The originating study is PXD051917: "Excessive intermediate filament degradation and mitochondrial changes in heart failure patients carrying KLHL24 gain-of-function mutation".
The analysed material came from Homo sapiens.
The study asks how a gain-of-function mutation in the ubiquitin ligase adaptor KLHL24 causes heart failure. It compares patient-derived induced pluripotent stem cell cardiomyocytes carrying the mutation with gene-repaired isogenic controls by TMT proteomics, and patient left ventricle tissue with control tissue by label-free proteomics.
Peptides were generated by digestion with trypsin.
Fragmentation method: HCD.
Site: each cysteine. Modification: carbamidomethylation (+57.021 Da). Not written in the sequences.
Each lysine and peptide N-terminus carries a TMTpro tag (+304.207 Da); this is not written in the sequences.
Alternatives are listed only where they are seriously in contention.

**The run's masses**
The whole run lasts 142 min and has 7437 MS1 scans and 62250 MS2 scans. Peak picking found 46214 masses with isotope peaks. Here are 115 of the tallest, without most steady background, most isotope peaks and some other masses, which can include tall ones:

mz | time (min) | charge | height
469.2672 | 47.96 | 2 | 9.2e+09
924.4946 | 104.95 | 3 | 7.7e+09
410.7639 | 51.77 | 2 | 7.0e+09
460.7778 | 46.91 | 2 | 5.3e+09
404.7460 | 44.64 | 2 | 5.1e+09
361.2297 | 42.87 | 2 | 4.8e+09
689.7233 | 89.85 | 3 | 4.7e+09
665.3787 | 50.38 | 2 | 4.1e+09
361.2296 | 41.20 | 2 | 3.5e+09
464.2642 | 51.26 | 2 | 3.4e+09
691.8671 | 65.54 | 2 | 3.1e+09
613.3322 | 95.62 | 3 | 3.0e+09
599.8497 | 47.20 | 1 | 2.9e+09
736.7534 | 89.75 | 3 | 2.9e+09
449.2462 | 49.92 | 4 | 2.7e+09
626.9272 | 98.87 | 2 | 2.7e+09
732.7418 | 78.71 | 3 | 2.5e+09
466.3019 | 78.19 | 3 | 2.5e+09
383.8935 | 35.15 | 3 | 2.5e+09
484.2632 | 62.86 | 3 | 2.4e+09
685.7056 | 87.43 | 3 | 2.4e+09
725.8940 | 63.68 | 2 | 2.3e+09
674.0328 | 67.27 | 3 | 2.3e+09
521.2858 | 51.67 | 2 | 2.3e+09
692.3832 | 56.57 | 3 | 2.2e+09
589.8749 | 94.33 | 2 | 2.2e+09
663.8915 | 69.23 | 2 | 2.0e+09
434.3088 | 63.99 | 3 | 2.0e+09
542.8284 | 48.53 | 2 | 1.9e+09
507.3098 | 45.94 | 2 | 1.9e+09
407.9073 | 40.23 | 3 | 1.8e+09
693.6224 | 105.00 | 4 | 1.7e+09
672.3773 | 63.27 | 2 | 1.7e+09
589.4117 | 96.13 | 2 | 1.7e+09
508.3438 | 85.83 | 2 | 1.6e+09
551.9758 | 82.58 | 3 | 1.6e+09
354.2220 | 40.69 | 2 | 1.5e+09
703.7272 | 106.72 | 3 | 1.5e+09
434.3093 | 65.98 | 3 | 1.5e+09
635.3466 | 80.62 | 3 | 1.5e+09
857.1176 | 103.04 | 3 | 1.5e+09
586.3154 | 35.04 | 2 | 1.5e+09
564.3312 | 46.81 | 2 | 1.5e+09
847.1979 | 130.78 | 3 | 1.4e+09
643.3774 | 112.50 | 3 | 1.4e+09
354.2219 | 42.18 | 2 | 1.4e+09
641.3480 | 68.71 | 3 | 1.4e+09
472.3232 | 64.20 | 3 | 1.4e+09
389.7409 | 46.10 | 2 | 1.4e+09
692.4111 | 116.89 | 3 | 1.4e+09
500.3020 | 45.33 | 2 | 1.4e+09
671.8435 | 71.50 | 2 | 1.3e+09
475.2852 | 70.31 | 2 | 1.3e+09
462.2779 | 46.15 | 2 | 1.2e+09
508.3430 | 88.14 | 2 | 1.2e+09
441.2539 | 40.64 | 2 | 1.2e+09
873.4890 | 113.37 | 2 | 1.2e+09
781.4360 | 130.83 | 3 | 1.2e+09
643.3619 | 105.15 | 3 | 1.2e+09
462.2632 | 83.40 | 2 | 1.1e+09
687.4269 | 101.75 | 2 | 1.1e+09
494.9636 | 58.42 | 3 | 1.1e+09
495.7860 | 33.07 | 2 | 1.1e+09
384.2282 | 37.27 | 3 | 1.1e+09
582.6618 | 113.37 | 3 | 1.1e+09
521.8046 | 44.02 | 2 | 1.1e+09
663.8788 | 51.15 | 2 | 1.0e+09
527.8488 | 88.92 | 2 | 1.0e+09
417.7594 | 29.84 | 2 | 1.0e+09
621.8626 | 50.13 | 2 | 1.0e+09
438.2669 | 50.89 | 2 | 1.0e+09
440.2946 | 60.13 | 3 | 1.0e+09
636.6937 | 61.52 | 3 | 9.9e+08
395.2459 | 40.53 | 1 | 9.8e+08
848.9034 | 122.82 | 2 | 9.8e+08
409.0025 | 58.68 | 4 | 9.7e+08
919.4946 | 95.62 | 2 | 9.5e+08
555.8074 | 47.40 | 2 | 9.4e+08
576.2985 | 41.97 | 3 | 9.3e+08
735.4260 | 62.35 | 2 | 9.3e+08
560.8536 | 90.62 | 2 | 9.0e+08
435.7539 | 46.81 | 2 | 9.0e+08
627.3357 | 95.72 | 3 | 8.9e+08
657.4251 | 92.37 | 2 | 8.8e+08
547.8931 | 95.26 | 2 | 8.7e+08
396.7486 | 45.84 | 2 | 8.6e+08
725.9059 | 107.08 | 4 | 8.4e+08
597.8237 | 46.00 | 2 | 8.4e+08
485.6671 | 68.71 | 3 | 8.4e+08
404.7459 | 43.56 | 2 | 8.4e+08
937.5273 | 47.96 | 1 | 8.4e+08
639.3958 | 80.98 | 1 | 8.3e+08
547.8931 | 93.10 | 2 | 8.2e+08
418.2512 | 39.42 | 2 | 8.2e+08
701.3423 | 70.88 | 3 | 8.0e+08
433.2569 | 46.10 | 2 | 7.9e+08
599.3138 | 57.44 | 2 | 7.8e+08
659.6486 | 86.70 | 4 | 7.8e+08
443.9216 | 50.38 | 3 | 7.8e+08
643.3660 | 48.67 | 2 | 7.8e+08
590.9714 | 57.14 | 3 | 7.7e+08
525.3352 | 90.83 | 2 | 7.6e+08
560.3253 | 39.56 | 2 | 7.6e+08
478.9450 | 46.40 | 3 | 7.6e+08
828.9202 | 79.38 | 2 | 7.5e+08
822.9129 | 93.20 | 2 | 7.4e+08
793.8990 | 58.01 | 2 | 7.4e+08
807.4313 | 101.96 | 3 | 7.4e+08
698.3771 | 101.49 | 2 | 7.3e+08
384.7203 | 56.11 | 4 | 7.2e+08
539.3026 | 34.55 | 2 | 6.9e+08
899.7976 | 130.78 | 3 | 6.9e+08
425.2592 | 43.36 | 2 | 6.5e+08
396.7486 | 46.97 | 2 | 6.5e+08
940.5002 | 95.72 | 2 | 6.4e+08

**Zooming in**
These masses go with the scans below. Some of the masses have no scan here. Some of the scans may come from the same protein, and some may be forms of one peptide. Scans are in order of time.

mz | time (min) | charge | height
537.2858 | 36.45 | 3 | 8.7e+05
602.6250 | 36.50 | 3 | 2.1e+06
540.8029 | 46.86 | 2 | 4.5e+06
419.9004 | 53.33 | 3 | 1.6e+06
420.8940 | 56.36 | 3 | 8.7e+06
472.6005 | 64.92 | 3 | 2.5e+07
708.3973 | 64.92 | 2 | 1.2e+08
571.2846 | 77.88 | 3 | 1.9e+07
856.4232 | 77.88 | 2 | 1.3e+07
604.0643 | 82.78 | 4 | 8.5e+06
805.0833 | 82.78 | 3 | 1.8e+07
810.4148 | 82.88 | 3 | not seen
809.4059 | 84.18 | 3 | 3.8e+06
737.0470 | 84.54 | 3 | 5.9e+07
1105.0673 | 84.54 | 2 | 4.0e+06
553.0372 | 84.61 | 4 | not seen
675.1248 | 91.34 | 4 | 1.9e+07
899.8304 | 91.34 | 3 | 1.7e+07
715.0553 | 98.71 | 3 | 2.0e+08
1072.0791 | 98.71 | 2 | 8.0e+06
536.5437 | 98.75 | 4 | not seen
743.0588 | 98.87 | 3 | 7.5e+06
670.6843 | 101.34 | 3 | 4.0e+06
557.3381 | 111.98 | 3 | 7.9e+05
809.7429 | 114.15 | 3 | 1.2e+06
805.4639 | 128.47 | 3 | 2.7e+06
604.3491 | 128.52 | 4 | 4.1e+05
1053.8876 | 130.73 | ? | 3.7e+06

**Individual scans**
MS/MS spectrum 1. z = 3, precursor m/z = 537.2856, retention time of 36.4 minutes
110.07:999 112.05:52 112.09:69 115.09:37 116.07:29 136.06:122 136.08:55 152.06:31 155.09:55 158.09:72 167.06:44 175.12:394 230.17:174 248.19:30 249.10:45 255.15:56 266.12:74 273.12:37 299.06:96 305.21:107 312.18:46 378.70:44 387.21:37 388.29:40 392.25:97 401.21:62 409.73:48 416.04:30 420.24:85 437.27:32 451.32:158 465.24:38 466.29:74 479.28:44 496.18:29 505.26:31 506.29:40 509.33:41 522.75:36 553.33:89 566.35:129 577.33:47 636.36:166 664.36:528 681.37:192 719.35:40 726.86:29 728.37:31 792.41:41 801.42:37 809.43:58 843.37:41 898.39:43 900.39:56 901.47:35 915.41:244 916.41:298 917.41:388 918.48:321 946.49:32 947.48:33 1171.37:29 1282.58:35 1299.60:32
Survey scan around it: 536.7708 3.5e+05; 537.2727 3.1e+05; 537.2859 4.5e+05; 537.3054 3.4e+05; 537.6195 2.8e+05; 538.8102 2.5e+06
Peptide: SSGQHQN(deam)DK, confident
Protein: Basigin (BSG, P35613)
Labelled peaks:
| m/z | ion |
|---|---|
| 451.32 | y1 |
| 566.35 | y2 |
| 681.37 | y3 |
| 809.43 | y4 |
| 946.49 | y5 |
| 392.25 | b1 |
| 479.28 | b2 |
| 664.36 | b4 |
| 801.42 | b5 |
| 401.21 | b5++ |
| 465.24 | b6++ |
| 522.75 | b7++ |
| 792.41 | y4-NH3 |
| 636.36 | a4 |
| 273.12 | internal-SGQ |
| 496.18 | internal-HQN(deam)D |
| 110.07 | Imm-H |
| 305.21 | tag ion |
| 947.48 | y5 isotope |

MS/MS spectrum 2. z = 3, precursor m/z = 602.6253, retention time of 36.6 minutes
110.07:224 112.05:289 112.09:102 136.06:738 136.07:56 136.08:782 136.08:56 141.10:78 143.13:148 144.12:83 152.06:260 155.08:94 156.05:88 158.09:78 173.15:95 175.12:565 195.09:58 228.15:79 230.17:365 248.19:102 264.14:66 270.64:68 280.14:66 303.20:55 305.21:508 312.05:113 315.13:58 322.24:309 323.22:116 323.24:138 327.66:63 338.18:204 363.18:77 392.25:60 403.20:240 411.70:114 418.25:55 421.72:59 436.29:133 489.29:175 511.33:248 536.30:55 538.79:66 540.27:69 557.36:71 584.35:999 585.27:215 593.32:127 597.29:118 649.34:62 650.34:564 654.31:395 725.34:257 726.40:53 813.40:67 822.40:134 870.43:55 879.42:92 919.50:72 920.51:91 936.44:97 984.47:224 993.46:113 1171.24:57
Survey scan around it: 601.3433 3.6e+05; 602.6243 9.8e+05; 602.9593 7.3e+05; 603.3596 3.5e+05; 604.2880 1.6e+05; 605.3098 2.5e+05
Peptide: SSGGGYGGGPAGGHGGNR, confident
Protein: ATP-dependent DNA/RNA helicase DHX36 (DHX36, Q9H2U1)
Labelled peaks:
| m/z | ion |
|---|---|
| 175.12 | y1 |
| 403.20 | y4 |
| 540.27 | y5 |
| 270.64 | y5++ |
| 597.29 | y6 |
| 654.31 | y7 |
| 327.66 | y7++ |
| 725.34 | y8 |
| 363.18 | y8++ |
| 822.40 | y9 |
| 411.70 | y9++ |
| 879.42 | y10 |
| 936.44 | y11 |
| 993.46 | y12 |
| 392.25 | b1 |
| 536.30 | b3 |
| 593.32 | b4 |
| 650.34 | b5 |
| 813.40 | b6 |
| 870.43 | b7 |
| 984.47 | b9 |
| 158.09 | y1-NH3 |
| 155.08 | internal-GP |
| 195.09 | internal-GH |
| 110.07 | Imm-H |
| 112.09 | Imm-R-NH3 |
| 136.08 | Imm-Y |
| 305.21 | tag ion |

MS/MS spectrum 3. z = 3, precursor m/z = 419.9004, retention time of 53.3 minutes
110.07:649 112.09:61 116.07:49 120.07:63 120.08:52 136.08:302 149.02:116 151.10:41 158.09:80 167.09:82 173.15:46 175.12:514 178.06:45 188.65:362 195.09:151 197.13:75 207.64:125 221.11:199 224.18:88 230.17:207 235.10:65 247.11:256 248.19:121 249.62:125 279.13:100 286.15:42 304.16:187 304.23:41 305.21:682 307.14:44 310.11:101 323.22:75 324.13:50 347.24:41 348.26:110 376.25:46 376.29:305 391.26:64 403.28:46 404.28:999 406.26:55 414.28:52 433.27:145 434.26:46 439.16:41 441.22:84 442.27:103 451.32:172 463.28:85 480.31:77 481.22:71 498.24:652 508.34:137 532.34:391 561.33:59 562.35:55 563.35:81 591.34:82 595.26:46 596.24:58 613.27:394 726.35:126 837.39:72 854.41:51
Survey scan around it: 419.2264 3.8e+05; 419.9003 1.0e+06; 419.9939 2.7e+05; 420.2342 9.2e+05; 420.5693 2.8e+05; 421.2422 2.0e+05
Peptide: VQLDGHER, confident
Protein: Protein orai-2 (ORAI2, Q96SN7)
Labelled peaks:
| m/z | ion |
|---|---|
| 175.12 | y1 |
| 304.16 | y2 |
| 441.22 | y3 |
| 221.11 | y3++ |
| 498.24 | y4 |
| 249.62 | y4++ |
| 613.27 | y5 |
| 307.14 | y5++ |
| 726.35 | y6 |
| 854.41 | y7 |
| 404.28 | b1 |
| 532.34 | b2 |
| 158.09 | y1-NH3 |
| 286.15 | y2-H2O |
| 481.22 | y4-NH3 |
| 595.26 | y5-H2O |
| 596.24 | y5-NH3 |
| 837.39 | y7-NH3 |
| 376.29 | a1 |
| 167.09 | internal-GH-CO |
| 195.09 | internal-GH |
| 310.11 | internal-DGH |
| 324.13 | internal-GHE |
| 439.16 | internal-DGHE |
| 110.07 | Imm-H |
| 112.09 | Imm-R-NH3 |
| 305.21 | tag ion |

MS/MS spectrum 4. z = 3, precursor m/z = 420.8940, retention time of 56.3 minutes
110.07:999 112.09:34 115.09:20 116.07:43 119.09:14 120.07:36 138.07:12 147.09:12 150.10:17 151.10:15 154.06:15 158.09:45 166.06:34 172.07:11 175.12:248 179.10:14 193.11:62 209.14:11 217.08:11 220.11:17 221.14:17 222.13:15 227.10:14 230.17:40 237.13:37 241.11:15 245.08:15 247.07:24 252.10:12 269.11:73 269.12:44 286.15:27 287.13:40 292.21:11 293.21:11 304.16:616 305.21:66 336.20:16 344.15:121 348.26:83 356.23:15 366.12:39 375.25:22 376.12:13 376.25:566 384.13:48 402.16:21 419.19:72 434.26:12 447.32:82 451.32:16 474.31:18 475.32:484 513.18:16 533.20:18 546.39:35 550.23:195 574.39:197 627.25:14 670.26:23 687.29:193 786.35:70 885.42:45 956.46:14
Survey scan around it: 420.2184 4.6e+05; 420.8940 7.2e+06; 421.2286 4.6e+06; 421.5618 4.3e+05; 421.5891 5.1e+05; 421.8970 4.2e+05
Peptide: AVVHMDER, confident
Protein: ATP-dependent DNA/RNA helicase DHX36 (DHX36, Q9H2U1)
Labelled peaks:
| m/z | ion |
|---|---|
| 175.12 | y1 |
| 304.16 | y2 |
| 419.19 | y3 |
| 550.23 | y4 |
| 687.29 | y5 |
| 344.15 | y5++ |
| 786.35 | y6 |
| 885.42 | y7 |
| 376.25 | b1 |
| 475.32 | b2 |
| 574.39 | b3 |
| 356.23 | b4++ |
| 158.09 | y1-NH3 |
| 286.15 | y2-H2O |
| 287.13 | y2-NH3 |
| 402.16 | y3-NH3 |
| 533.20 | y4-NH3 |
| 670.26 | y5-NH3 |
| 348.26 | a1 |
| 447.32 | a2 |
| 546.39 | a3 |
| 209.14 | internal-VH-CO |
| 217.08 | internal-DE-CO |
| 237.13 | internal-VH |
| 241.11 | internal-HM-CO |
| 245.08 | internal-DE |
| 247.07 | internal-MD |
| 269.11 | internal-HM |
| 336.20 | internal-VVH |
| 376.12 | internal-MDE |
| 384.13 | internal-HMD |
| 513.18 | internal-HMDE |
| 110.07 | Imm-H |
| 112.09 | Imm-R-NH3 |
| 305.21 | tag ion |

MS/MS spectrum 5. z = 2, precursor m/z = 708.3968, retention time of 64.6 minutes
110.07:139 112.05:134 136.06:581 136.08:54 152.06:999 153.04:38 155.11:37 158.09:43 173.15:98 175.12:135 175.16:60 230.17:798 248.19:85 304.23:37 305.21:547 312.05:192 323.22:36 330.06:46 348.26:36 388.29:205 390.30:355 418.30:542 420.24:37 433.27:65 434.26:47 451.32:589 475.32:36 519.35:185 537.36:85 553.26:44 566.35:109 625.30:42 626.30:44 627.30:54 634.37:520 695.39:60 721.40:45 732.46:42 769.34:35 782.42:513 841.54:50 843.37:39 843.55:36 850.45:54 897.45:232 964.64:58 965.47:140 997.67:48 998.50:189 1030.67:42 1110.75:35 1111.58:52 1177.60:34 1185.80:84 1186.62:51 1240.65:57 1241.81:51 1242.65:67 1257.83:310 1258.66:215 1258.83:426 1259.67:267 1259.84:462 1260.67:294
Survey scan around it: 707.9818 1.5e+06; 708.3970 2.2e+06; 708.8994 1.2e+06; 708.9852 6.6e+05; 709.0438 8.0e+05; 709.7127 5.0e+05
Peptide: ITDSEDK, confident
Protein: Basigin (BSG, P35613)
Labelled peaks:
| m/z | ion |
|---|---|
| 451.32 | y1 |
| 566.35 | y2 |
| 695.39 | y3 |
| 782.42 | y4 |
| 897.45 | y5 |
| 998.50 | y6 |
| 418.30 | b1 |
| 519.35 | b2 |
| 634.37 | b3 |
| 721.40 | b4 |
| 850.45 | b5 |
| 965.47 | b6 |
| 390.30 | a1 |
| 305.21 | tag ion |

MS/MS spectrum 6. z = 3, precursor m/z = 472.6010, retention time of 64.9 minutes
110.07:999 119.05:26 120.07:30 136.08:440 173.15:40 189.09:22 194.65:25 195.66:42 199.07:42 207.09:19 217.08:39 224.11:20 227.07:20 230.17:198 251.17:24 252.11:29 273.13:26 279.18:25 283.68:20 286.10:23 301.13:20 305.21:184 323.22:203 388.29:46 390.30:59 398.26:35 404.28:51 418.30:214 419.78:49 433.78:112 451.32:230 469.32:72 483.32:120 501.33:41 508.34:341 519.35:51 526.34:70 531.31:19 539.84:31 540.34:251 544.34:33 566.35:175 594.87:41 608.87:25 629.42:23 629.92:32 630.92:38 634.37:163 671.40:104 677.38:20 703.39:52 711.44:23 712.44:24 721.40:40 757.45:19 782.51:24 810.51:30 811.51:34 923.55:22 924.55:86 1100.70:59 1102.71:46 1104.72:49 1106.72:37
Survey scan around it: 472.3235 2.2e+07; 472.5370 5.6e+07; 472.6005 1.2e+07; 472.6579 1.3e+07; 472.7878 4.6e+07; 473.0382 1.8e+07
Same neutral mass as scan 5, in a different charge state and at about the same time. The peaks in common include scan 5's b1, b2, b3, b4, y1 and y2.
Peptide: ITDSEDK, confident
Protein: Basigin (BSG, P35613)
Labelled peaks:
| m/z | ion |
|---|---|
| 451.32 | y1 |
| 566.35 | y2 |
| 283.68 | y2++ |
| 418.30 | b1 |
| 519.35 | b2 |
| 634.37 | b3 |
| 721.40 | b4 |
| 677.38 | y3-H2O |
| 501.33 | b2-H2O |
| 703.39 | b4-H2O |
| 390.30 | a1 |
| 305.21 | tag ion |

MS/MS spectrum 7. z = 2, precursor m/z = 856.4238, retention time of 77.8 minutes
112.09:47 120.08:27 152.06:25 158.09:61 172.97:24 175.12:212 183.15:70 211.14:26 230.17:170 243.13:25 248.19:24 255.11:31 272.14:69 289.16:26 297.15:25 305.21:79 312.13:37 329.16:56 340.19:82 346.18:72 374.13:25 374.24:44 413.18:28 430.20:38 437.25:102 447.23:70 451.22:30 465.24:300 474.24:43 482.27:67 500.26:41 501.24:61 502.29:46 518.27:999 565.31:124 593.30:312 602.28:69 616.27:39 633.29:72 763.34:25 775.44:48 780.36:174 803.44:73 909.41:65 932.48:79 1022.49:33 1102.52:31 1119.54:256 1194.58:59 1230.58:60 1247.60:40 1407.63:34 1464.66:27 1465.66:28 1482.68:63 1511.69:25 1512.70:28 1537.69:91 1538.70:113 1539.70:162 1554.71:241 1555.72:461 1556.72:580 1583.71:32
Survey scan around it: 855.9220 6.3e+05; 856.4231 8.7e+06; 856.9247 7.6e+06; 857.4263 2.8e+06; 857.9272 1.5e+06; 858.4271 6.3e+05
Peptide: CQPIEFDATGNR, confident
Protein: Integrin alpha-V (ITGAV, P06756)
Labelled peaks:
| m/z | ion |
|---|---|
| 175.12 | y1 |
| 289.16 | y2 |
| 346.18 | y3 |
| 447.23 | y4 |
| 518.27 | y5 |
| 633.29 | y6 |
| 780.36 | y7 |
| 909.41 | y8 |
| 1022.49 | y9 |
| 1119.54 | y10 |
| 1247.60 | y11 |
| 465.24 | b1 |
| 593.30 | b2 |
| 803.44 | b4 |
| 932.48 | b5 |
| 1194.58 | b7 |
| 158.09 | y1-NH3 |
| 272.14 | y2-NH3 |
| 329.16 | y3-NH3 |
| 430.20 | y4-NH3 |
| 500.26 | y5-H2O |
| 501.24 | y5-NH3 |
| 616.27 | y6-NH3 |
| 763.34 | y7-NH3 |
| 1102.52 | y10-NH3 |
| 1230.58 | y11-NH3 |
| 437.25 | a1 |
| 565.31 | a2 |
| 775.44 | a4 |
| 183.15 | internal-PI-CO |
| 211.14 | internal-PI |
| 243.13 | internal-IE |
| 340.19 | internal-PIE |
| 602.28 | internal-PIEFD |
| 112.09 | Imm-R-NH3 |
| 120.08 | Imm-F |
| 305.21 | tag ion |

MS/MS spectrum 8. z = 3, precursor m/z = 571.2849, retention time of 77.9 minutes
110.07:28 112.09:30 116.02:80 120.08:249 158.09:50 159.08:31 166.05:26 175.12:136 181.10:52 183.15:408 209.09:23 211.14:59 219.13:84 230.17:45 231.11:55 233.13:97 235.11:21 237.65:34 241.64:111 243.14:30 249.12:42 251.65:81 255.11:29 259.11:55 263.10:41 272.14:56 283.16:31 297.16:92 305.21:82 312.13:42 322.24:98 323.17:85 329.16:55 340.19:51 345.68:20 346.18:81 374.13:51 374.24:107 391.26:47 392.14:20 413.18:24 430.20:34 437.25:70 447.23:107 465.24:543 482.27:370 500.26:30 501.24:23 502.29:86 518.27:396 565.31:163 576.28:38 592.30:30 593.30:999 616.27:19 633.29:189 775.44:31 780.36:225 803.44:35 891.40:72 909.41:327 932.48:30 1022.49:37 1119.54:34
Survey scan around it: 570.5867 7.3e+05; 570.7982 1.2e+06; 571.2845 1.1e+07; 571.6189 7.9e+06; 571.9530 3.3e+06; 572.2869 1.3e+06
Same neutral mass as scan 7, in a different charge state and at about the same time. Recurring here: scan 7's y3, y4, y5, y6, y7, y8, y9 and y10.
Peptide: CQPIEFDATGNR, confident
Protein: Integrin alpha-V (ITGAV, P06756)
Labelled peaks:
| m/z | ion |
|---|---|
| 175.12 | y1 |
| 346.18 | y3 |
| 447.23 | y4 |
| 518.27 | y5 |
| 633.29 | y6 |
| 780.36 | y7 |
| 909.41 | y8 |
| 1022.49 | y9 |
| 1119.54 | y10 |
| 465.24 | b1 |
| 593.30 | b2 |
| 803.44 | b4 |
| 932.48 | b5 |
| 158.09 | y1-NH3 |
| 272.14 | y2-NH3 |
| 329.16 | y3-NH3 |
| 430.20 | y4-NH3 |
| 500.26 | y5-H2O |
| 501.24 | y5-NH3 |
| 616.27 | y6-NH3 |
| 891.40 | y8-H2O |
| 576.28 | b2-NH3 |
| 437.25 | a1 |
| 565.31 | a2 |
| 775.44 | a4 |
| 159.08 | internal-TG |
| 183.15 | internal-PI-CO |
| 211.14 | internal-PI |
| 235.11 | internal-FD-CO |
| 263.10 | internal-FD |
| 340.19 | internal-PIE |
| 374.13 | internal-EFD-H2O |
| 392.14 | internal-EFD |
| 112.09 | Imm-R-NH3 |
| 120.08 | Imm-F |
| 305.21 | tag ion |

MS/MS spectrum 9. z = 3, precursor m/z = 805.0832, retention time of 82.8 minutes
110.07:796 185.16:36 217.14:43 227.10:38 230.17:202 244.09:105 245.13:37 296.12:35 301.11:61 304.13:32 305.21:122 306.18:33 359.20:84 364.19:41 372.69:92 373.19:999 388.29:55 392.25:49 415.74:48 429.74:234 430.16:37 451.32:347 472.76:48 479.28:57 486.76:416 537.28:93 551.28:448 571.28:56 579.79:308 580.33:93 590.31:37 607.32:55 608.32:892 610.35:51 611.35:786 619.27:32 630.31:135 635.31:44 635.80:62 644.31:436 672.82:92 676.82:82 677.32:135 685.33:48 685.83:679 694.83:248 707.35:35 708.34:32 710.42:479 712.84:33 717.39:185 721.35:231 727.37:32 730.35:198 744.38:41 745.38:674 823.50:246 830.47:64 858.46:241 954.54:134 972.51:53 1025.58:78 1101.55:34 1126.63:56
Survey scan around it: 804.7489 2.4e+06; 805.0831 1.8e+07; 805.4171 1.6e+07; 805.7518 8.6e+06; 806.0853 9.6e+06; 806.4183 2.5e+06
Peptide: SSEHINEGETAMLVCK, confident
Protein: Basigin (BSG, P35613)
Labelled peaks:
| m/z | ion |
|---|---|
| 451.32 | y1 |
| 611.35 | y2 |
| 306.18 | y2++ |
| 710.42 | y3 |
| 823.50 | y4 |
| 954.54 | y5 |
| 1025.58 | y6 |
| 1126.63 | y7 |
| 392.25 | b1 |
| 479.28 | b2 |
| 608.32 | b3 |
| 745.38 | b4 |
| 373.19 | b4++ |
| 858.46 | b5 |
| 429.74 | b5++ |
| 972.51 | b6 |
| 486.76 | b6++ |
| 1101.55 | b7 |
| 551.28 | b7++ |
| 579.79 | b8++ |
| 644.31 | b9++ |
| 694.83 | b10++ |
| 730.35 | b11++ |
| 590.31 | b3-H2O |
| 727.37 | b4-H2O |
| 364.19 | b4-H2O++ |
| 571.28 | b8-NH3++ |
| 635.31 | b9-H2O++ |
| 635.80 | b9-NH3++ |
| 685.83 | b10-H2O++ |
| 721.35 | b11-H2O++ |
| 580.33 | a3 |
| 717.39 | a4 |
| 830.47 | a5 |
| 217.14 | internal-ML-CO |
| 244.09 | internal-NE |
| 245.13 | internal-ML |
| 301.11 | internal-NEG |
| 304.13 | internal-TAM |
| 430.16 | internal-NEGE |
| 110.07 | Imm-H |
| 305.21 | tag ion |

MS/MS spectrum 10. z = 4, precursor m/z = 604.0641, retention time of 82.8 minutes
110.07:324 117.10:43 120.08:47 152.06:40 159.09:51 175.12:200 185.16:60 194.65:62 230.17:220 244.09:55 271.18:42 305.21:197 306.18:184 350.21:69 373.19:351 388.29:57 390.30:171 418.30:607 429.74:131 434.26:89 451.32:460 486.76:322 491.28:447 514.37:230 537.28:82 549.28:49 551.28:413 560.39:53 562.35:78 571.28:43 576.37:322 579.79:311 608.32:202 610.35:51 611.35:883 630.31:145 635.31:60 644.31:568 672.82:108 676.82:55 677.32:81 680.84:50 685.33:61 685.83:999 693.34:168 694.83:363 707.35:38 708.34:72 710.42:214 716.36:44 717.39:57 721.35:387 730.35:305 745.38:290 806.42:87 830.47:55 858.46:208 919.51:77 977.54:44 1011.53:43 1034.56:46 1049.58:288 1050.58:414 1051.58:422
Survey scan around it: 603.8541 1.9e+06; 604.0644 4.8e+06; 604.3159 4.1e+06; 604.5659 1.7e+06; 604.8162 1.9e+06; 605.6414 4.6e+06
The same neutral mass as scan 9, at another charge and at about the same time. The peaks in common include scan 9's b8++, b9++, b10++, b11++, y1, y2, y2++ and y3.
Peptide: SSEHINEGETAMLVCK, confident
Protein: Basigin (BSG, P35613)
Labelled peaks:
| m/z | ion |
|---|---|
| 451.32 | y1 |
| 611.35 | y2 |
| 306.18 | y2++ |
| 710.42 | y3 |
| 608.32 | b3 |
| 745.38 | b4 |
| 373.19 | b4++ |
| 858.46 | b5 |
| 429.74 | b5++ |
| 486.76 | b6++ |
| 551.28 | b7++ |
| 579.79 | b8++ |
| 644.31 | b9++ |
| 694.83 | b10++ |
| 730.35 | b11++ |
| 571.28 | b8-NH3++ |
| 635.31 | b9-H2O++ |
| 685.83 | b10-H2O++ |
| 721.35 | b11-H2O++ |
| 717.39 | a4 |
| 830.47 | a5 |
| 244.09 | internal-NE |
| 110.07 | Imm-H |
| 305.21 | tag ion |

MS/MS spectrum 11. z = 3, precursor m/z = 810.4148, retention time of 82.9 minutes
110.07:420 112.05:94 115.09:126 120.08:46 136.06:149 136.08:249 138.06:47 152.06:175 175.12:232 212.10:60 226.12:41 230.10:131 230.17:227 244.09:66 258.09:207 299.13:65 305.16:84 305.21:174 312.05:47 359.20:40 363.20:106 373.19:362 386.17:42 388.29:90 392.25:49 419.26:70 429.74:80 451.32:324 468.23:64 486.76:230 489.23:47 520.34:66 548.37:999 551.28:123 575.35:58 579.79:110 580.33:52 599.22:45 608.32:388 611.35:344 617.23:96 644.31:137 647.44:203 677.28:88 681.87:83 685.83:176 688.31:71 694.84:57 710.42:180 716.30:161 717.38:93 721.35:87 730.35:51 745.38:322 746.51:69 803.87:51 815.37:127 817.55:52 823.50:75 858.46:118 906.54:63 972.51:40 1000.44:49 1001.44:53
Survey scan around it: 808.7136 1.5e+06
Against scan 9, this peptide measures about 15.99 Da heavier. Recurring here: that scan's b8++, b9++, b10++, b11++, y1, y2, y3 and y4.
Peptide: SSEHINEGETAM(ox)LVCK, confident
Protein: Basigin (BSG, P35613)
Labelled peaks:
| m/z | ion |
|---|---|
| 451.32 | y1 |
| 611.35 | y2 |
| 710.42 | y3 |
| 823.50 | y4 |
| 392.25 | b1 |
| 608.32 | b3 |
| 745.38 | b4 |
| 373.19 | b4++ |
| 858.46 | b5 |
| 429.74 | b5++ |
| 972.51 | b6 |
| 486.76 | b6++ |
| 551.28 | b7++ |
| 579.79 | b8++ |
| 644.31 | b9++ |
| 694.84 | b10++ |
| 730.35 | b11++ |
| 803.87 | b12++ |
| 906.54 | y5-CH4SO |
| 685.83 | b10-H2O++ |
| 721.35 | b11-H2O++ |
| 580.33 | a3 |
| 717.38 | a4 |
| 244.09 | internal-NE |
| 110.07 | Imm-H |
| 305.21 | tag ion |

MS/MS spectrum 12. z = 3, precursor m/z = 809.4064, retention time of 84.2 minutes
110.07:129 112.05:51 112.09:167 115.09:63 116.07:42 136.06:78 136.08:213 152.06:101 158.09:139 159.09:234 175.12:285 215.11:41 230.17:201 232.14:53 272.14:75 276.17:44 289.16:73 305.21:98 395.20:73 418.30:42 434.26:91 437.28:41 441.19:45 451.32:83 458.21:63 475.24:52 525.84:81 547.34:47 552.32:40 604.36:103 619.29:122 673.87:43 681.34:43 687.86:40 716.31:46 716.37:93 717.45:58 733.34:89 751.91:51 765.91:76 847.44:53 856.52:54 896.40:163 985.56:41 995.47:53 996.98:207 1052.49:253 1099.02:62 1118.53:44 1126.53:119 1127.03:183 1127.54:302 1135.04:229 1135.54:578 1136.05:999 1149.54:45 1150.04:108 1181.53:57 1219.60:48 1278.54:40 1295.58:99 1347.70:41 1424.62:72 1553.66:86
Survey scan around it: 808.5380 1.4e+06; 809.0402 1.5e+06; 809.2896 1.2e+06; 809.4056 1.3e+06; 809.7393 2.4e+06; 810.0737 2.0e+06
Peptide: ELGLREENEGVYNGSWGGR, confident
Protein: Alpha-aminoadipic semialdehyde dehydrogenase (ALDH7A1, P49419)
Labelled peaks:
| m/z | ion |
|---|---|
| 175.12 | y1 |
| 232.14 | y2 |
| 289.16 | y3 |
| 475.24 | y4 |
| 619.29 | y6 |
| 733.34 | y7 |
| 896.40 | y8 |
| 995.47 | y9 |
| 1052.49 | y10 |
| 1181.53 | y11 |
| 1295.58 | y12 |
| 1424.62 | y13 |
| 1553.66 | y14 |
| 996.98 | y18++ |
| 434.26 | b1 |
| 547.34 | b2 |
| 604.36 | b3 |
| 717.45 | b4 |
| 437.28 | b5++ |
| 687.86 | b9++ |
| 716.37 | b10++ |
| 765.91 | b11++ |
| 847.44 | b12++ |
| 158.09 | y1-NH3 |
| 215.11 | y2-NH3 |
| 272.14 | y3-NH3 |
| 458.21 | y4-NH3 |
| 716.31 | y7-NH3 |
| 1278.54 | y12-NH3 |
| 856.52 | b5-NH3 |
| 985.56 | b6-NH3 |
| 112.09 | Imm-R-NH3 |
| 136.08 | Imm-Y |
| 159.09 | Imm-W |
| 305.21 | tag ion |

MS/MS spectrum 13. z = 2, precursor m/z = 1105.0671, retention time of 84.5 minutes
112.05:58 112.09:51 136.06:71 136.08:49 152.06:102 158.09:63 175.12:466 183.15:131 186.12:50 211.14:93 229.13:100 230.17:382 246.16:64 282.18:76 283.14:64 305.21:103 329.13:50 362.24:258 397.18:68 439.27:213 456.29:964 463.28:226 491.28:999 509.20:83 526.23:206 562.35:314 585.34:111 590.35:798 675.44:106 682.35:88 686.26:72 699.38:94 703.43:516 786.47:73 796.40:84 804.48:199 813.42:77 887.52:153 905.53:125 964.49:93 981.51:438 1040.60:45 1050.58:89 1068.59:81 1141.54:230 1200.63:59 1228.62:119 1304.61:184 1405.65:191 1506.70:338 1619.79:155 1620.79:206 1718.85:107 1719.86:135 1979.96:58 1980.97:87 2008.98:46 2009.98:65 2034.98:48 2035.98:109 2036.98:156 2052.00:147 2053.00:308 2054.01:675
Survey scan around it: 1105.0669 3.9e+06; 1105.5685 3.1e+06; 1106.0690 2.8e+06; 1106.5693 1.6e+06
Peptide: GEVITTYCPANNEPIAR, confident
Protein: Alpha-aminoadipic semialdehyde dehydrogenase (ALDH7A1, P49419)
Labelled peaks:
| m/z | ion |
|---|---|
| 175.12 | y1 |
| 246.16 | y2 |
| 456.29 | y4 |
| 585.34 | y5 |
| 699.38 | y6 |
| 813.42 | y7 |
| 981.51 | y9 |
| 1141.54 | y10 |
| 1304.61 | y11 |
| 1405.65 | y12 |
| 1506.70 | y13 |
| 1619.79 | y14 |
| 1718.85 | y15 |
| 362.24 | b1 |
| 491.28 | b2 |
| 590.35 | b3 |
| 703.43 | b4 |
| 804.48 | b5 |
| 905.53 | b6 |
| 1068.59 | b7 |
| 1228.62 | b8 |
| 158.09 | y1-NH3 |
| 229.13 | y2-NH3 |
| 439.27 | y4-NH3 |
| 682.35 | y6-NH3 |
| 796.40 | y7-NH3 |
| 964.49 | y9-NH3 |
| 786.47 | b5-H2O |
| 887.52 | b6-H2O |
| 1050.58 | b7-H2O |
| 463.28 | a2 |
| 562.35 | a3 |
| 675.44 | a4 |
| 1040.60 | a7 |
| 1200.63 | a8 |
| 183.15 | internal-PI-CO |
| 211.14 | internal-PI |
| 282.18 | internal-PIA |
| 283.14 | internal-PAN |
| 329.13 | internal-CPA |
| 397.18 | internal-PANN |
| 526.23 | internal-PANNE |
| 112.09 | Imm-R-NH3 |
| 136.08 | Imm-Y |
| 305.21 | tag ion |
| 1620.79 | y14 isotope |
| 1719.86 | y15 isotope |

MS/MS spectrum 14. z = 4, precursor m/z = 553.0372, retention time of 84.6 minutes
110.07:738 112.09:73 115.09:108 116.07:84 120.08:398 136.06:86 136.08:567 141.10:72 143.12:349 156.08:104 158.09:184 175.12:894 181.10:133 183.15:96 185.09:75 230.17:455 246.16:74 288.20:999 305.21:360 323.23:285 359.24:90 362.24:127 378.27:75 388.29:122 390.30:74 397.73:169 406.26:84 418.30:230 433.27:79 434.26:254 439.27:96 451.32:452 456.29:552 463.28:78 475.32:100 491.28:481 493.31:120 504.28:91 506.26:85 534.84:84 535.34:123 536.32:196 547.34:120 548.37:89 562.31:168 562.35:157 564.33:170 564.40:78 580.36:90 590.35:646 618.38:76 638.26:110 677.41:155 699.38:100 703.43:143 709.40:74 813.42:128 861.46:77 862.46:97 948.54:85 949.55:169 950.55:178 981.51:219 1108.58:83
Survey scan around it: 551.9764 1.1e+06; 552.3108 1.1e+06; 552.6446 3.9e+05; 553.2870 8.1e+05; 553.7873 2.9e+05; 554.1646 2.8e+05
Same neutral mass as scan 13, at another charge and at about the same time. Shared peaks include scan 13's b3, b4, y1, y2, y4, y6, y7 and y9.
Peptide: GEVITTYCPANNEPIAR, confident
Protein: Alpha-aminoadipic semialdehyde dehydrogenase (ALDH7A1, P49419)
Labelled peaks:
| m/z | ion |
|---|---|
| 175.12 | y1 |
| 246.16 | y2 |
| 359.24 | y3 |
| 456.29 | y4 |
| 699.38 | y6 |
| 813.42 | y7 |
| 981.51 | y9 |
| 362.24 | b1 |
| 491.28 | b2 |
| 590.35 | b3 |
| 703.43 | b4 |
| 158.09 | y1-NH3 |
| 439.27 | y4-NH3 |
| 463.28 | a2 |
| 562.35 | a3 |
| 112.09 | Imm-R-NH3 |
| 136.08 | Imm-Y |
| 305.21 | tag ion |

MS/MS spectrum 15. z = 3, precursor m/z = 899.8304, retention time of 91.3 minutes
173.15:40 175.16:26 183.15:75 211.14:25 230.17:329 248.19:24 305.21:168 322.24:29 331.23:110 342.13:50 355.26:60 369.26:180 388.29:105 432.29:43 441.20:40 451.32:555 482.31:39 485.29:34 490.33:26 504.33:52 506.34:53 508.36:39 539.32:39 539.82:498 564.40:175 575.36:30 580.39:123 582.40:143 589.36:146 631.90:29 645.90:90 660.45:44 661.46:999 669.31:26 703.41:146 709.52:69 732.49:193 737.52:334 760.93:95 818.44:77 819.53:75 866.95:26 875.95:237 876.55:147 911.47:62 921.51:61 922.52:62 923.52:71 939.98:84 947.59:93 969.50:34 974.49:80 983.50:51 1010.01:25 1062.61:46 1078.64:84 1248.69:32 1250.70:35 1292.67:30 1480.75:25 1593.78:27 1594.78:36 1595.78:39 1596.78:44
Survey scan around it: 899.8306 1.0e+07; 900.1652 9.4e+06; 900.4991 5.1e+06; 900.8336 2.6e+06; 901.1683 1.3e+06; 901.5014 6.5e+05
Peptide: KPEDVLDDDDAGSAPLK, confident
Protein: Basigin (BSG, P35613)
Labelled peaks:
| m/z | ion |
|---|---|
| 451.32 | y1 |
| 564.40 | y2 |
| 661.46 | y3 |
| 331.23 | y3++ |
| 732.49 | y4 |
| 819.53 | y5 |
| 876.55 | y6 |
| 947.59 | y7 |
| 1062.61 | y8 |
| 1292.67 | y10 |
| 737.52 | b1 |
| 369.26 | b1++ |
| 482.31 | b3++ |
| 1078.64 | b4 |
| 539.82 | b4++ |
| 589.36 | b5++ |
| 645.90 | b6++ |
| 703.41 | b7++ |
| 760.93 | b8++ |
| 818.44 | b9++ |
| 875.95 | b10++ |
| 911.47 | b11++ |
| 939.98 | b12++ |
| 983.50 | b13++ |
| 866.95 | b10-H2O++ |
| 974.49 | b13-H2O++ |
| 1010.01 | b14-H2O++ |
| 709.52 | a1 |
| 183.15 | internal-PL-CO |
| 211.14 | internal-PL |
| 342.13 | internal-PED |
| 441.20 | internal-PEDV |
| 669.31 | internal-PEDVLD |
| 305.21 | tag ion |

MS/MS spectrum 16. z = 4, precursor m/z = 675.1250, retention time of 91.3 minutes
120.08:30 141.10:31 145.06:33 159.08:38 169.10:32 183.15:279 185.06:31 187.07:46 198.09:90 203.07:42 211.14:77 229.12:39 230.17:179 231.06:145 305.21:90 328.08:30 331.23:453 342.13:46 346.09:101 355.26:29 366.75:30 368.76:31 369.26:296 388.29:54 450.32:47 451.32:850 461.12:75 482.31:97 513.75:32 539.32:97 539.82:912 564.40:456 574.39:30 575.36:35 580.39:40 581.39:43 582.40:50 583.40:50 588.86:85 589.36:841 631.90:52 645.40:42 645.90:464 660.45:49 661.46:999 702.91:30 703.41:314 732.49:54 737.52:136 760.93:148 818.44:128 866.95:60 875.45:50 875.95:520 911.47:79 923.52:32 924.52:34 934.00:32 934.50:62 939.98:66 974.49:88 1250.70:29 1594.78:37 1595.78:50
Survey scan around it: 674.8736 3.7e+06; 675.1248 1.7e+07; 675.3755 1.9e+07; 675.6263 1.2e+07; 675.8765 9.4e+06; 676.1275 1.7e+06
The same neutral mass as scan 15, in a different charge state and at about the same time. Recurring here: scan 15's b10++, b11++, b12++, y1, y2, y3, y3++ and y4.
Peptide: KPEDVLDDDDAGSAPLK, confident
Protein: Basigin (BSG, P35613)
Labelled peaks:
| m/z | ion |
|---|---|
| 451.32 | y1 |
| 564.40 | y2 |
| 661.46 | y3 |
| 331.23 | y3++ |
| 732.49 | y4 |
| 366.75 | y4++ |
| 737.52 | b1 |
| 369.26 | b1++ |
| 482.31 | b3++ |
| 539.82 | b4++ |
| 589.36 | b5++ |
| 645.90 | b6++ |
| 703.41 | b7++ |
| 760.93 | b8++ |
| 818.44 | b9++ |
| 875.95 | b10++ |
| 911.47 | b11++ |
| 939.98 | b12++ |
| 866.95 | b10-H2O++ |
| 974.49 | b13-H2O++ |
| 141.10 | internal-AP-CO |
| 145.06 | internal-GS |
| 159.08 | internal-SA |
| 169.10 | internal-AP |
| 183.15 | internal-PL-CO |
| 187.07 | internal-DA |
| 203.07 | internal-DD-CO |
| 211.14 | internal-PL |
| 229.12 | internal-LD |
| 231.06 | internal-DD |
| 342.13 | internal-PED |
| 346.09 | internal-DDD |
| 461.12 | internal-DDDD |
| 305.21 | tag ion |

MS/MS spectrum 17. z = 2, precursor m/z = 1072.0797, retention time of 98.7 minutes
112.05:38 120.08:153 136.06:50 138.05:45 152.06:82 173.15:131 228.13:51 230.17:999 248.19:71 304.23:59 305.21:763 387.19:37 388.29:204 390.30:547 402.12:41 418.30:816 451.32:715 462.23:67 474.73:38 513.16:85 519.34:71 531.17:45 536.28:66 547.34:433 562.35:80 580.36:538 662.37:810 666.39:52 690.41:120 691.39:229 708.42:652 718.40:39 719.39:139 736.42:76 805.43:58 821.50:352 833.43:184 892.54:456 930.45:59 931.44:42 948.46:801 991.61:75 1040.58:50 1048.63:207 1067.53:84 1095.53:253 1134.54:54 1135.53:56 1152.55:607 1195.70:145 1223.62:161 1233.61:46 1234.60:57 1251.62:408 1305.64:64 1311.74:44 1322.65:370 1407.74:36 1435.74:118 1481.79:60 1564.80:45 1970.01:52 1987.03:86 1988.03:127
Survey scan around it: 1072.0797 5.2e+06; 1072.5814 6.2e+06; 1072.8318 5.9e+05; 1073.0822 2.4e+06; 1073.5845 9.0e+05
Peptide: IEDGNDFGVAIQEK, confident
Protein: Proteasome activator complex subunit 2 (PSME2, Q9UL46)
Labelled peaks:
| m/z | ion |
|---|---|
| 451.32 | y1 |
| 580.36 | y2 |
| 708.42 | y3 |
| 821.50 | y4 |
| 892.54 | y5 |
| 991.61 | y6 |
| 1048.63 | y7 |
| 1195.70 | y8 |
| 1481.79 | y11 |
| 418.30 | b1 |
| 547.34 | b2 |
| 662.37 | b3 |
| 719.39 | b4 |
| 833.43 | b5 |
| 948.46 | b6 |
| 1095.53 | b7 |
| 1152.55 | b8 |
| 1251.62 | b9 |
| 1322.65 | b10 |
| 1435.74 | b11 |
| 562.35 | y2-H2O |
| 690.41 | y3-H2O |
| 691.39 | y3-NH3 |
| 1407.74 | y10-NH3 |
| 930.45 | b6-H2O |
| 931.44 | b6-NH3 |
| 1134.54 | b8-H2O |
| 1135.53 | b8-NH3 |
| 1233.61 | b9-H2O |
| 390.30 | a1 |
| 519.34 | a2 |
| 805.43 | a5 |
| 1067.53 | a7 |
| 1223.62 | a9 |
| 228.13 | internal-GVA |
| 402.12 | internal-DGND |
| 120.08 | Imm-F |
| 305.21 | tag ion |
| 1234.60 | b9-H2O isotope |

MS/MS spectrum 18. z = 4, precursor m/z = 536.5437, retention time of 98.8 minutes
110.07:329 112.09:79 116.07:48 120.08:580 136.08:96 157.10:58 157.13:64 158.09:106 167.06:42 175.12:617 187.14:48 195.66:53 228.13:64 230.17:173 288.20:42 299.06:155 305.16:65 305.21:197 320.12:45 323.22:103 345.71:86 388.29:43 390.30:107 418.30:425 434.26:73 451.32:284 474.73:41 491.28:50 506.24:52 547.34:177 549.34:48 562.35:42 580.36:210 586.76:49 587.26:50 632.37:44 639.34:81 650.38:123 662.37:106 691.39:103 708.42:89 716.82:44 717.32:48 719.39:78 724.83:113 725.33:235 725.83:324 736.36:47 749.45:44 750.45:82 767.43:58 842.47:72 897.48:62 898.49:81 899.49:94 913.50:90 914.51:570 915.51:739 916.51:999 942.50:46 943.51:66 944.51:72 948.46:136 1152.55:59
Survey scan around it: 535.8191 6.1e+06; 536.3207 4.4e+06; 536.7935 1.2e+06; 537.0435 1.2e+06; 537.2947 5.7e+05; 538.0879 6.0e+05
The same neutral mass as scan 17, at another charge and at about the same time. The peaks in common include that scan's b2, b3, b4, b6, b8, y1, y2 and y3.
Peptide: IEDGNDFGVAIQEK, confident
Protein: Proteasome activator complex subunit 2 (PSME2, Q9UL46)
Labelled peaks:
| m/z | ion |
|---|---|
| 451.32 | y1 |
| 580.36 | y2 |
| 708.42 | y3 |
| 418.30 | b1 |
| 547.34 | b2 |
| 662.37 | b3 |
| 719.39 | b4 |
| 948.46 | b6 |
| 1152.55 | b8 |
| 562.35 | y2-H2O |
| 691.39 | y3-NH3 |
| 345.71 | y3-H2O++ |
| 390.30 | a1 |
| 228.13 | internal-GVA |
| 320.12 | internal-DFG |
| 120.08 | Imm-F |
| 305.21 | tag ion |

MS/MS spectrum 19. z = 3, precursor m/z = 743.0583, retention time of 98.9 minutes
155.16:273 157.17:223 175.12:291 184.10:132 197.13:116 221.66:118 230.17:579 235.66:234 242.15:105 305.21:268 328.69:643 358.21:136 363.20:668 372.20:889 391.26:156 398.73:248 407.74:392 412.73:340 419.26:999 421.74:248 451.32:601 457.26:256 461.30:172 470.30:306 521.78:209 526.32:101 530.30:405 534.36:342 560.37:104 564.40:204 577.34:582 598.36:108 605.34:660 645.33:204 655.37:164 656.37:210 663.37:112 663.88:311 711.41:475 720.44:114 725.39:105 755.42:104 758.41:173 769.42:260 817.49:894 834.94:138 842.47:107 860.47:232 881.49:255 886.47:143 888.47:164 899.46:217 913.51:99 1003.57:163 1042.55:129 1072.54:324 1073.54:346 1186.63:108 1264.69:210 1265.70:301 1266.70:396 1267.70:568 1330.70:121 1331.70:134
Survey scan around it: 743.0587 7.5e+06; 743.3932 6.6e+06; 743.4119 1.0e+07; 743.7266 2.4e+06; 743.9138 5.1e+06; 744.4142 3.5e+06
Peptide: no peptide assigned

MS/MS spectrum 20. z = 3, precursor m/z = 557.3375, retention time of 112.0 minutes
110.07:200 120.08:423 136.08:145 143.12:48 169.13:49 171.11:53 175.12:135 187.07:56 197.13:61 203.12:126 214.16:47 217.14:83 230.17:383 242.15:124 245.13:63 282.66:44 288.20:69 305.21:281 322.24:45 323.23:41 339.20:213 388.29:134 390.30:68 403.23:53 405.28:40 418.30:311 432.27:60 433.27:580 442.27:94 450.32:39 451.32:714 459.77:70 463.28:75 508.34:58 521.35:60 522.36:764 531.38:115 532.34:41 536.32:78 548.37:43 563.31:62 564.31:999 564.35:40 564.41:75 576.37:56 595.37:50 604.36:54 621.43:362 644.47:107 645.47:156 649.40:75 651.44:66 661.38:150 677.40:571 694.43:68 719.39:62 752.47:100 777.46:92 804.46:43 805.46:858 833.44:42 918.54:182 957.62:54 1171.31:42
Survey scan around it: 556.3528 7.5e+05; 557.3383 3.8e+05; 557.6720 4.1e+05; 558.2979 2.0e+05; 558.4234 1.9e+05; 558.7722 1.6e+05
Peptide: QMLQLMVAK, confident
Protein: Suppressor of IKBKE 1 (SIKE1, Q9BRV8)
Labelled peaks:
| m/z | ion |
|---|---|
| 451.32 | y1 |
| 522.36 | y2 |
| 621.43 | y3 |
| 752.47 | y4 |
| 433.27 | b1 |
| 564.31 | b2 |
| 677.40 | b3 |
| 805.46 | b4 |
| 918.54 | b5 |
| 405.28 | a1 |
| 536.32 | a2 |
| 649.40 | a3 |
| 777.46 | a4 |
| 143.12 | internal-VA-CO |
| 171.11 | internal-VA |
| 214.16 | internal-LQ-CO |
| 217.14 | internal-ML-CO |
| 242.15 | internal-LQ |
| 245.13 | internal-ML |
| 305.21 | tag ion |

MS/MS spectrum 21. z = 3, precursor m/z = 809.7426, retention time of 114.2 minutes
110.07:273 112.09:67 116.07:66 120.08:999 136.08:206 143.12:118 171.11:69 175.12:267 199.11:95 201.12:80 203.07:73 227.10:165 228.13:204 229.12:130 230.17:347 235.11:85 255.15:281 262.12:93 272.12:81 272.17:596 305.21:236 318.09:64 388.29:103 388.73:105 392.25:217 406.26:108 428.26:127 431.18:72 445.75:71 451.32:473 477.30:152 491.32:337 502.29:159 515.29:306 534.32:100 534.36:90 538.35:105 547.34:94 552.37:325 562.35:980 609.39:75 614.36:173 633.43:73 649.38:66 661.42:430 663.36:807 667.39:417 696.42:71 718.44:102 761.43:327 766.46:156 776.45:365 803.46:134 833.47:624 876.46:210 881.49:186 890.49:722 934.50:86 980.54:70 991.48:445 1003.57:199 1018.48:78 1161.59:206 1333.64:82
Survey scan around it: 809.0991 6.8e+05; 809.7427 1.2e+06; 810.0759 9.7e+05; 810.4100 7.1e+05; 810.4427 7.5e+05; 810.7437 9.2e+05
Peptide: SVAVGDFNGDGIDDFVSGVPR, confident
Protein: Integrin alpha-V (ITGAV, P06756)
Labelled peaks:
| m/z | ion |
|---|---|
| 175.12 | y1 |
| 272.17 | y2 |
| 428.26 | y4 |
| 515.29 | y5 |
| 614.36 | y6 |
| 761.43 | y7 |
| 876.46 | y8 |
| 991.48 | y9 |
| 1161.59 | y11 |
| 1333.64 | y13 |
| 392.25 | b1 |
| 491.32 | b2 |
| 562.35 | b3 |
| 661.42 | b4 |
| 718.44 | b5 |
| 833.47 | b6 |
| 980.54 | b7 |
| 255.15 | y2-NH3 |
| 534.36 | a3 |
| 633.43 | a4 |
| 143.12 | internal-VA-CO |
| 171.11 | internal-VA |
| 201.12 | internal-ID-CO |
| 228.13 | internal-AVG |
| 229.12 | internal-ID |
| 262.12 | internal-FN |
| 272.12 | internal-VGD |
| 112.09 | Imm-R-NH3 |
| 120.08 | Imm-F |
| 305.21 | tag ion |

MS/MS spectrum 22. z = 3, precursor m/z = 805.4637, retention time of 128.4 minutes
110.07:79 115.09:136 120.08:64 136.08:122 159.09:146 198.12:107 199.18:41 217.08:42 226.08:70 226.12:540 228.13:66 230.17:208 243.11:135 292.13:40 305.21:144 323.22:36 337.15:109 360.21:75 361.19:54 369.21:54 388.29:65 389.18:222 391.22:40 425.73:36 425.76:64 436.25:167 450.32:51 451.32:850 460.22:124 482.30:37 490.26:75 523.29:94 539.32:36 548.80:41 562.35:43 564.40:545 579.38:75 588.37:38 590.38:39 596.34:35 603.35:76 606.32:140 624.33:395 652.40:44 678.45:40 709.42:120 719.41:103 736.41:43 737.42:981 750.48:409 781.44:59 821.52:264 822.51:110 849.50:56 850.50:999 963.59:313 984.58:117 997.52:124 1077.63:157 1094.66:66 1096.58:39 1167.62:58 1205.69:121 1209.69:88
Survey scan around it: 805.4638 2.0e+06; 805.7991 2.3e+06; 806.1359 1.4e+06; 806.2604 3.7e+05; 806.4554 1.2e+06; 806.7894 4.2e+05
Peptide: MSTLLINQPQYAWLK, confident
Protein: Alpha-aminoadipic semialdehyde dehydrogenase (ALDH7A1, P49419)
Labelled peaks:
| m/z | ion |
|---|---|
| 451.32 | y1 |
| 564.40 | y2 |
| 750.48 | y3 |
| 821.52 | y4 |
| 984.58 | y5 |
| 1209.69 | y7 |
| 436.25 | b1 |
| 523.29 | b2 |
| 624.33 | b3 |
| 737.42 | b4 |
| 850.50 | b5 |
| 963.59 | b6 |
| 1077.63 | b7 |
| 1205.69 | b8 |
| 606.32 | b3-H2O |
| 719.41 | b4-H2O |
| 596.34 | a3 |
| 709.42 | a4 |
| 822.51 | a5 |
| 198.12 | internal-QP-CO |
| 226.12 | internal-QP |
| 228.13 | internal-IN |
| 243.11 | internal-NQ |
| 292.13 | internal-QY |
| 389.18 | internal-PQY |
| 460.22 | internal-PQYA |
| 136.08 | Imm-Y |
| 159.09 | Imm-W |
| 305.21 | tag ion |
Looks chimeric with: AYLESEVAISEELVQK [z=3] - b2 539.32, y2 579.38, b3 652.40, y3 678.45, b4 781.44, b6 997.52, b7 1096.58, b8 1167.62

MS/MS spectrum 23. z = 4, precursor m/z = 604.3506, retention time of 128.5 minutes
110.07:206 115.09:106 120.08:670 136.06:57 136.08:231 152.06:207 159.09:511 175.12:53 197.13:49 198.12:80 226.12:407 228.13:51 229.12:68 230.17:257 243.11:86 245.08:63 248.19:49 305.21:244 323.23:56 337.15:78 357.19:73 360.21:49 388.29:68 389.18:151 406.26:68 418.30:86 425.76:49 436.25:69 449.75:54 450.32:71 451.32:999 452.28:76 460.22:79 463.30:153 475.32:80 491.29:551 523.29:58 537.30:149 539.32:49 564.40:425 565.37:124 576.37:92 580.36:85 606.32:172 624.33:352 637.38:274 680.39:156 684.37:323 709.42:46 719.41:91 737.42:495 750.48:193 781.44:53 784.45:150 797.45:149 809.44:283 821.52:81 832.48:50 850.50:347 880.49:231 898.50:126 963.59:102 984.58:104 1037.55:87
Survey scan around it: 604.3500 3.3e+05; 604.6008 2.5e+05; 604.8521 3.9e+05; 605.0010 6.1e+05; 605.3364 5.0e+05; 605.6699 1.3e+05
Same neutral mass as scan 22, at another charge and at about the same time. Recurring here: scan 22's b4, b5, b6, y1, y2, y3, y4 and y5.
Peptide: MSTLLINQPQYAWLK, confident
Protein: Alpha-aminoadipic semialdehyde dehydrogenase (ALDH7A1, P49419)
Labelled peaks:
| m/z | ion |
|---|---|
| 451.32 | y1 |
| 564.40 | y2 |
| 750.48 | y3 |
| 821.52 | y4 |
| 984.58 | y5 |
| 436.25 | b1 |
| 523.29 | b2 |
| 624.33 | b3 |
| 737.42 | b4 |
| 850.50 | b5 |
| 963.59 | b6 |
| 606.32 | b3-H2O |
| 719.41 | b4-H2O |
| 709.42 | a4 |
| 389.18 | internal-PQY |
| 460.22 | internal-PQYA |
| 136.08 | Imm-Y |
| 159.09 | Imm-W |
| 305.21 | tag ion |

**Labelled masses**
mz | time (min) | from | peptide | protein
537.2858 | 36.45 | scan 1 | SSGQHQN(deam)DK | BSG
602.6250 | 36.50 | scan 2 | SSGGGYGGGPAGGHGGNR | DHX36
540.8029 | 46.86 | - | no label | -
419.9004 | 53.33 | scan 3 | VQLDGHER | ORAI2
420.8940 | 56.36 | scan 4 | AVVHMDER | DHX36
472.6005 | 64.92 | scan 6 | ITDSEDK | BSG
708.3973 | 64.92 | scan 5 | ITDSEDK | BSG
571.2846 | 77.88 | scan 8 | CQPIEFDATGNR | ITGAV
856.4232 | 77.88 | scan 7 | CQPIEFDATGNR | ITGAV
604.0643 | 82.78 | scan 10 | SSEHINEGETAMLVCK | BSG
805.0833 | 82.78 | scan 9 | SSEHINEGETAMLVCK | BSG
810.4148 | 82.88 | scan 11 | SSEHINEGETAM(ox)LVCK | BSG
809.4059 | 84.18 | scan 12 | ELGLREENEGVYNGSWGGR | ALDH7A1
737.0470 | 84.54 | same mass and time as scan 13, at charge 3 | GEVITTYCPANNEPIAR | ALDH7A1
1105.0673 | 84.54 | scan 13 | GEVITTYCPANNEPIAR | ALDH7A1
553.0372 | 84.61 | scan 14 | GEVITTYCPANNEPIAR | ALDH7A1
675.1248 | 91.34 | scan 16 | KPEDVLDDDDAGSAPLK | BSG
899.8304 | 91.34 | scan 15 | KPEDVLDDDDAGSAPLK | BSG
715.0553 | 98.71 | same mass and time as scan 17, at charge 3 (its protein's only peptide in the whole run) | IEDGNDFGVAIQEK | PSME2 (rests on one peptide)
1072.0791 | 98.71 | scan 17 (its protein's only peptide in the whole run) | IEDGNDFGVAIQEK | PSME2 (rests on one peptide)
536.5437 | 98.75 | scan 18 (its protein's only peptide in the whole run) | IEDGNDFGVAIQEK | PSME2 (rests on one peptide)
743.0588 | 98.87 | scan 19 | no label | -
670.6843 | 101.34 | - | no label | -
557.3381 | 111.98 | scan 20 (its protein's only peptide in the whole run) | QMLQLMVAK | SIKE1 (rests on one peptide)
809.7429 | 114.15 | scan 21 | SVAVGDFNGDGIDDFVSGVPR | ITGAV
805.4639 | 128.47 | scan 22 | MSTLLINQPQYAWLK | ALDH7A1
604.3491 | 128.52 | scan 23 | MSTLLINQPQYAWLK | ALDH7A1
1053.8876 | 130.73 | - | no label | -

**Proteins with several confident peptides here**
- Scans 1, 5, 6, 9, 10, 11, 15 and 16: 4 peptides of Basigin (BSG, P35613). These scans cover residues 228-243, 258-264 and 350-375 of its 385 residues.
- Scans 2 and 4: 2 peptides of ATP-dependent DNA/RNA helicase DHX36 (DHX36, Q9H2U1). These scans cover residues 17-34 and 83-90 of its 1008 residues.
- Scans 7, 8 and 21: 2 peptides of Integrin alpha-V (ITGAV, P06756). These scans cover residues 97-108 and 255-275 of its 1048 residues.
- Scans 12, 13, 14, 22 and 23: 3 peptides of Alpha-aminoadipic semialdehyde dehydrogenase (ALDH7A1, P49419). These scans cover residues 29-79 of its 539 residues.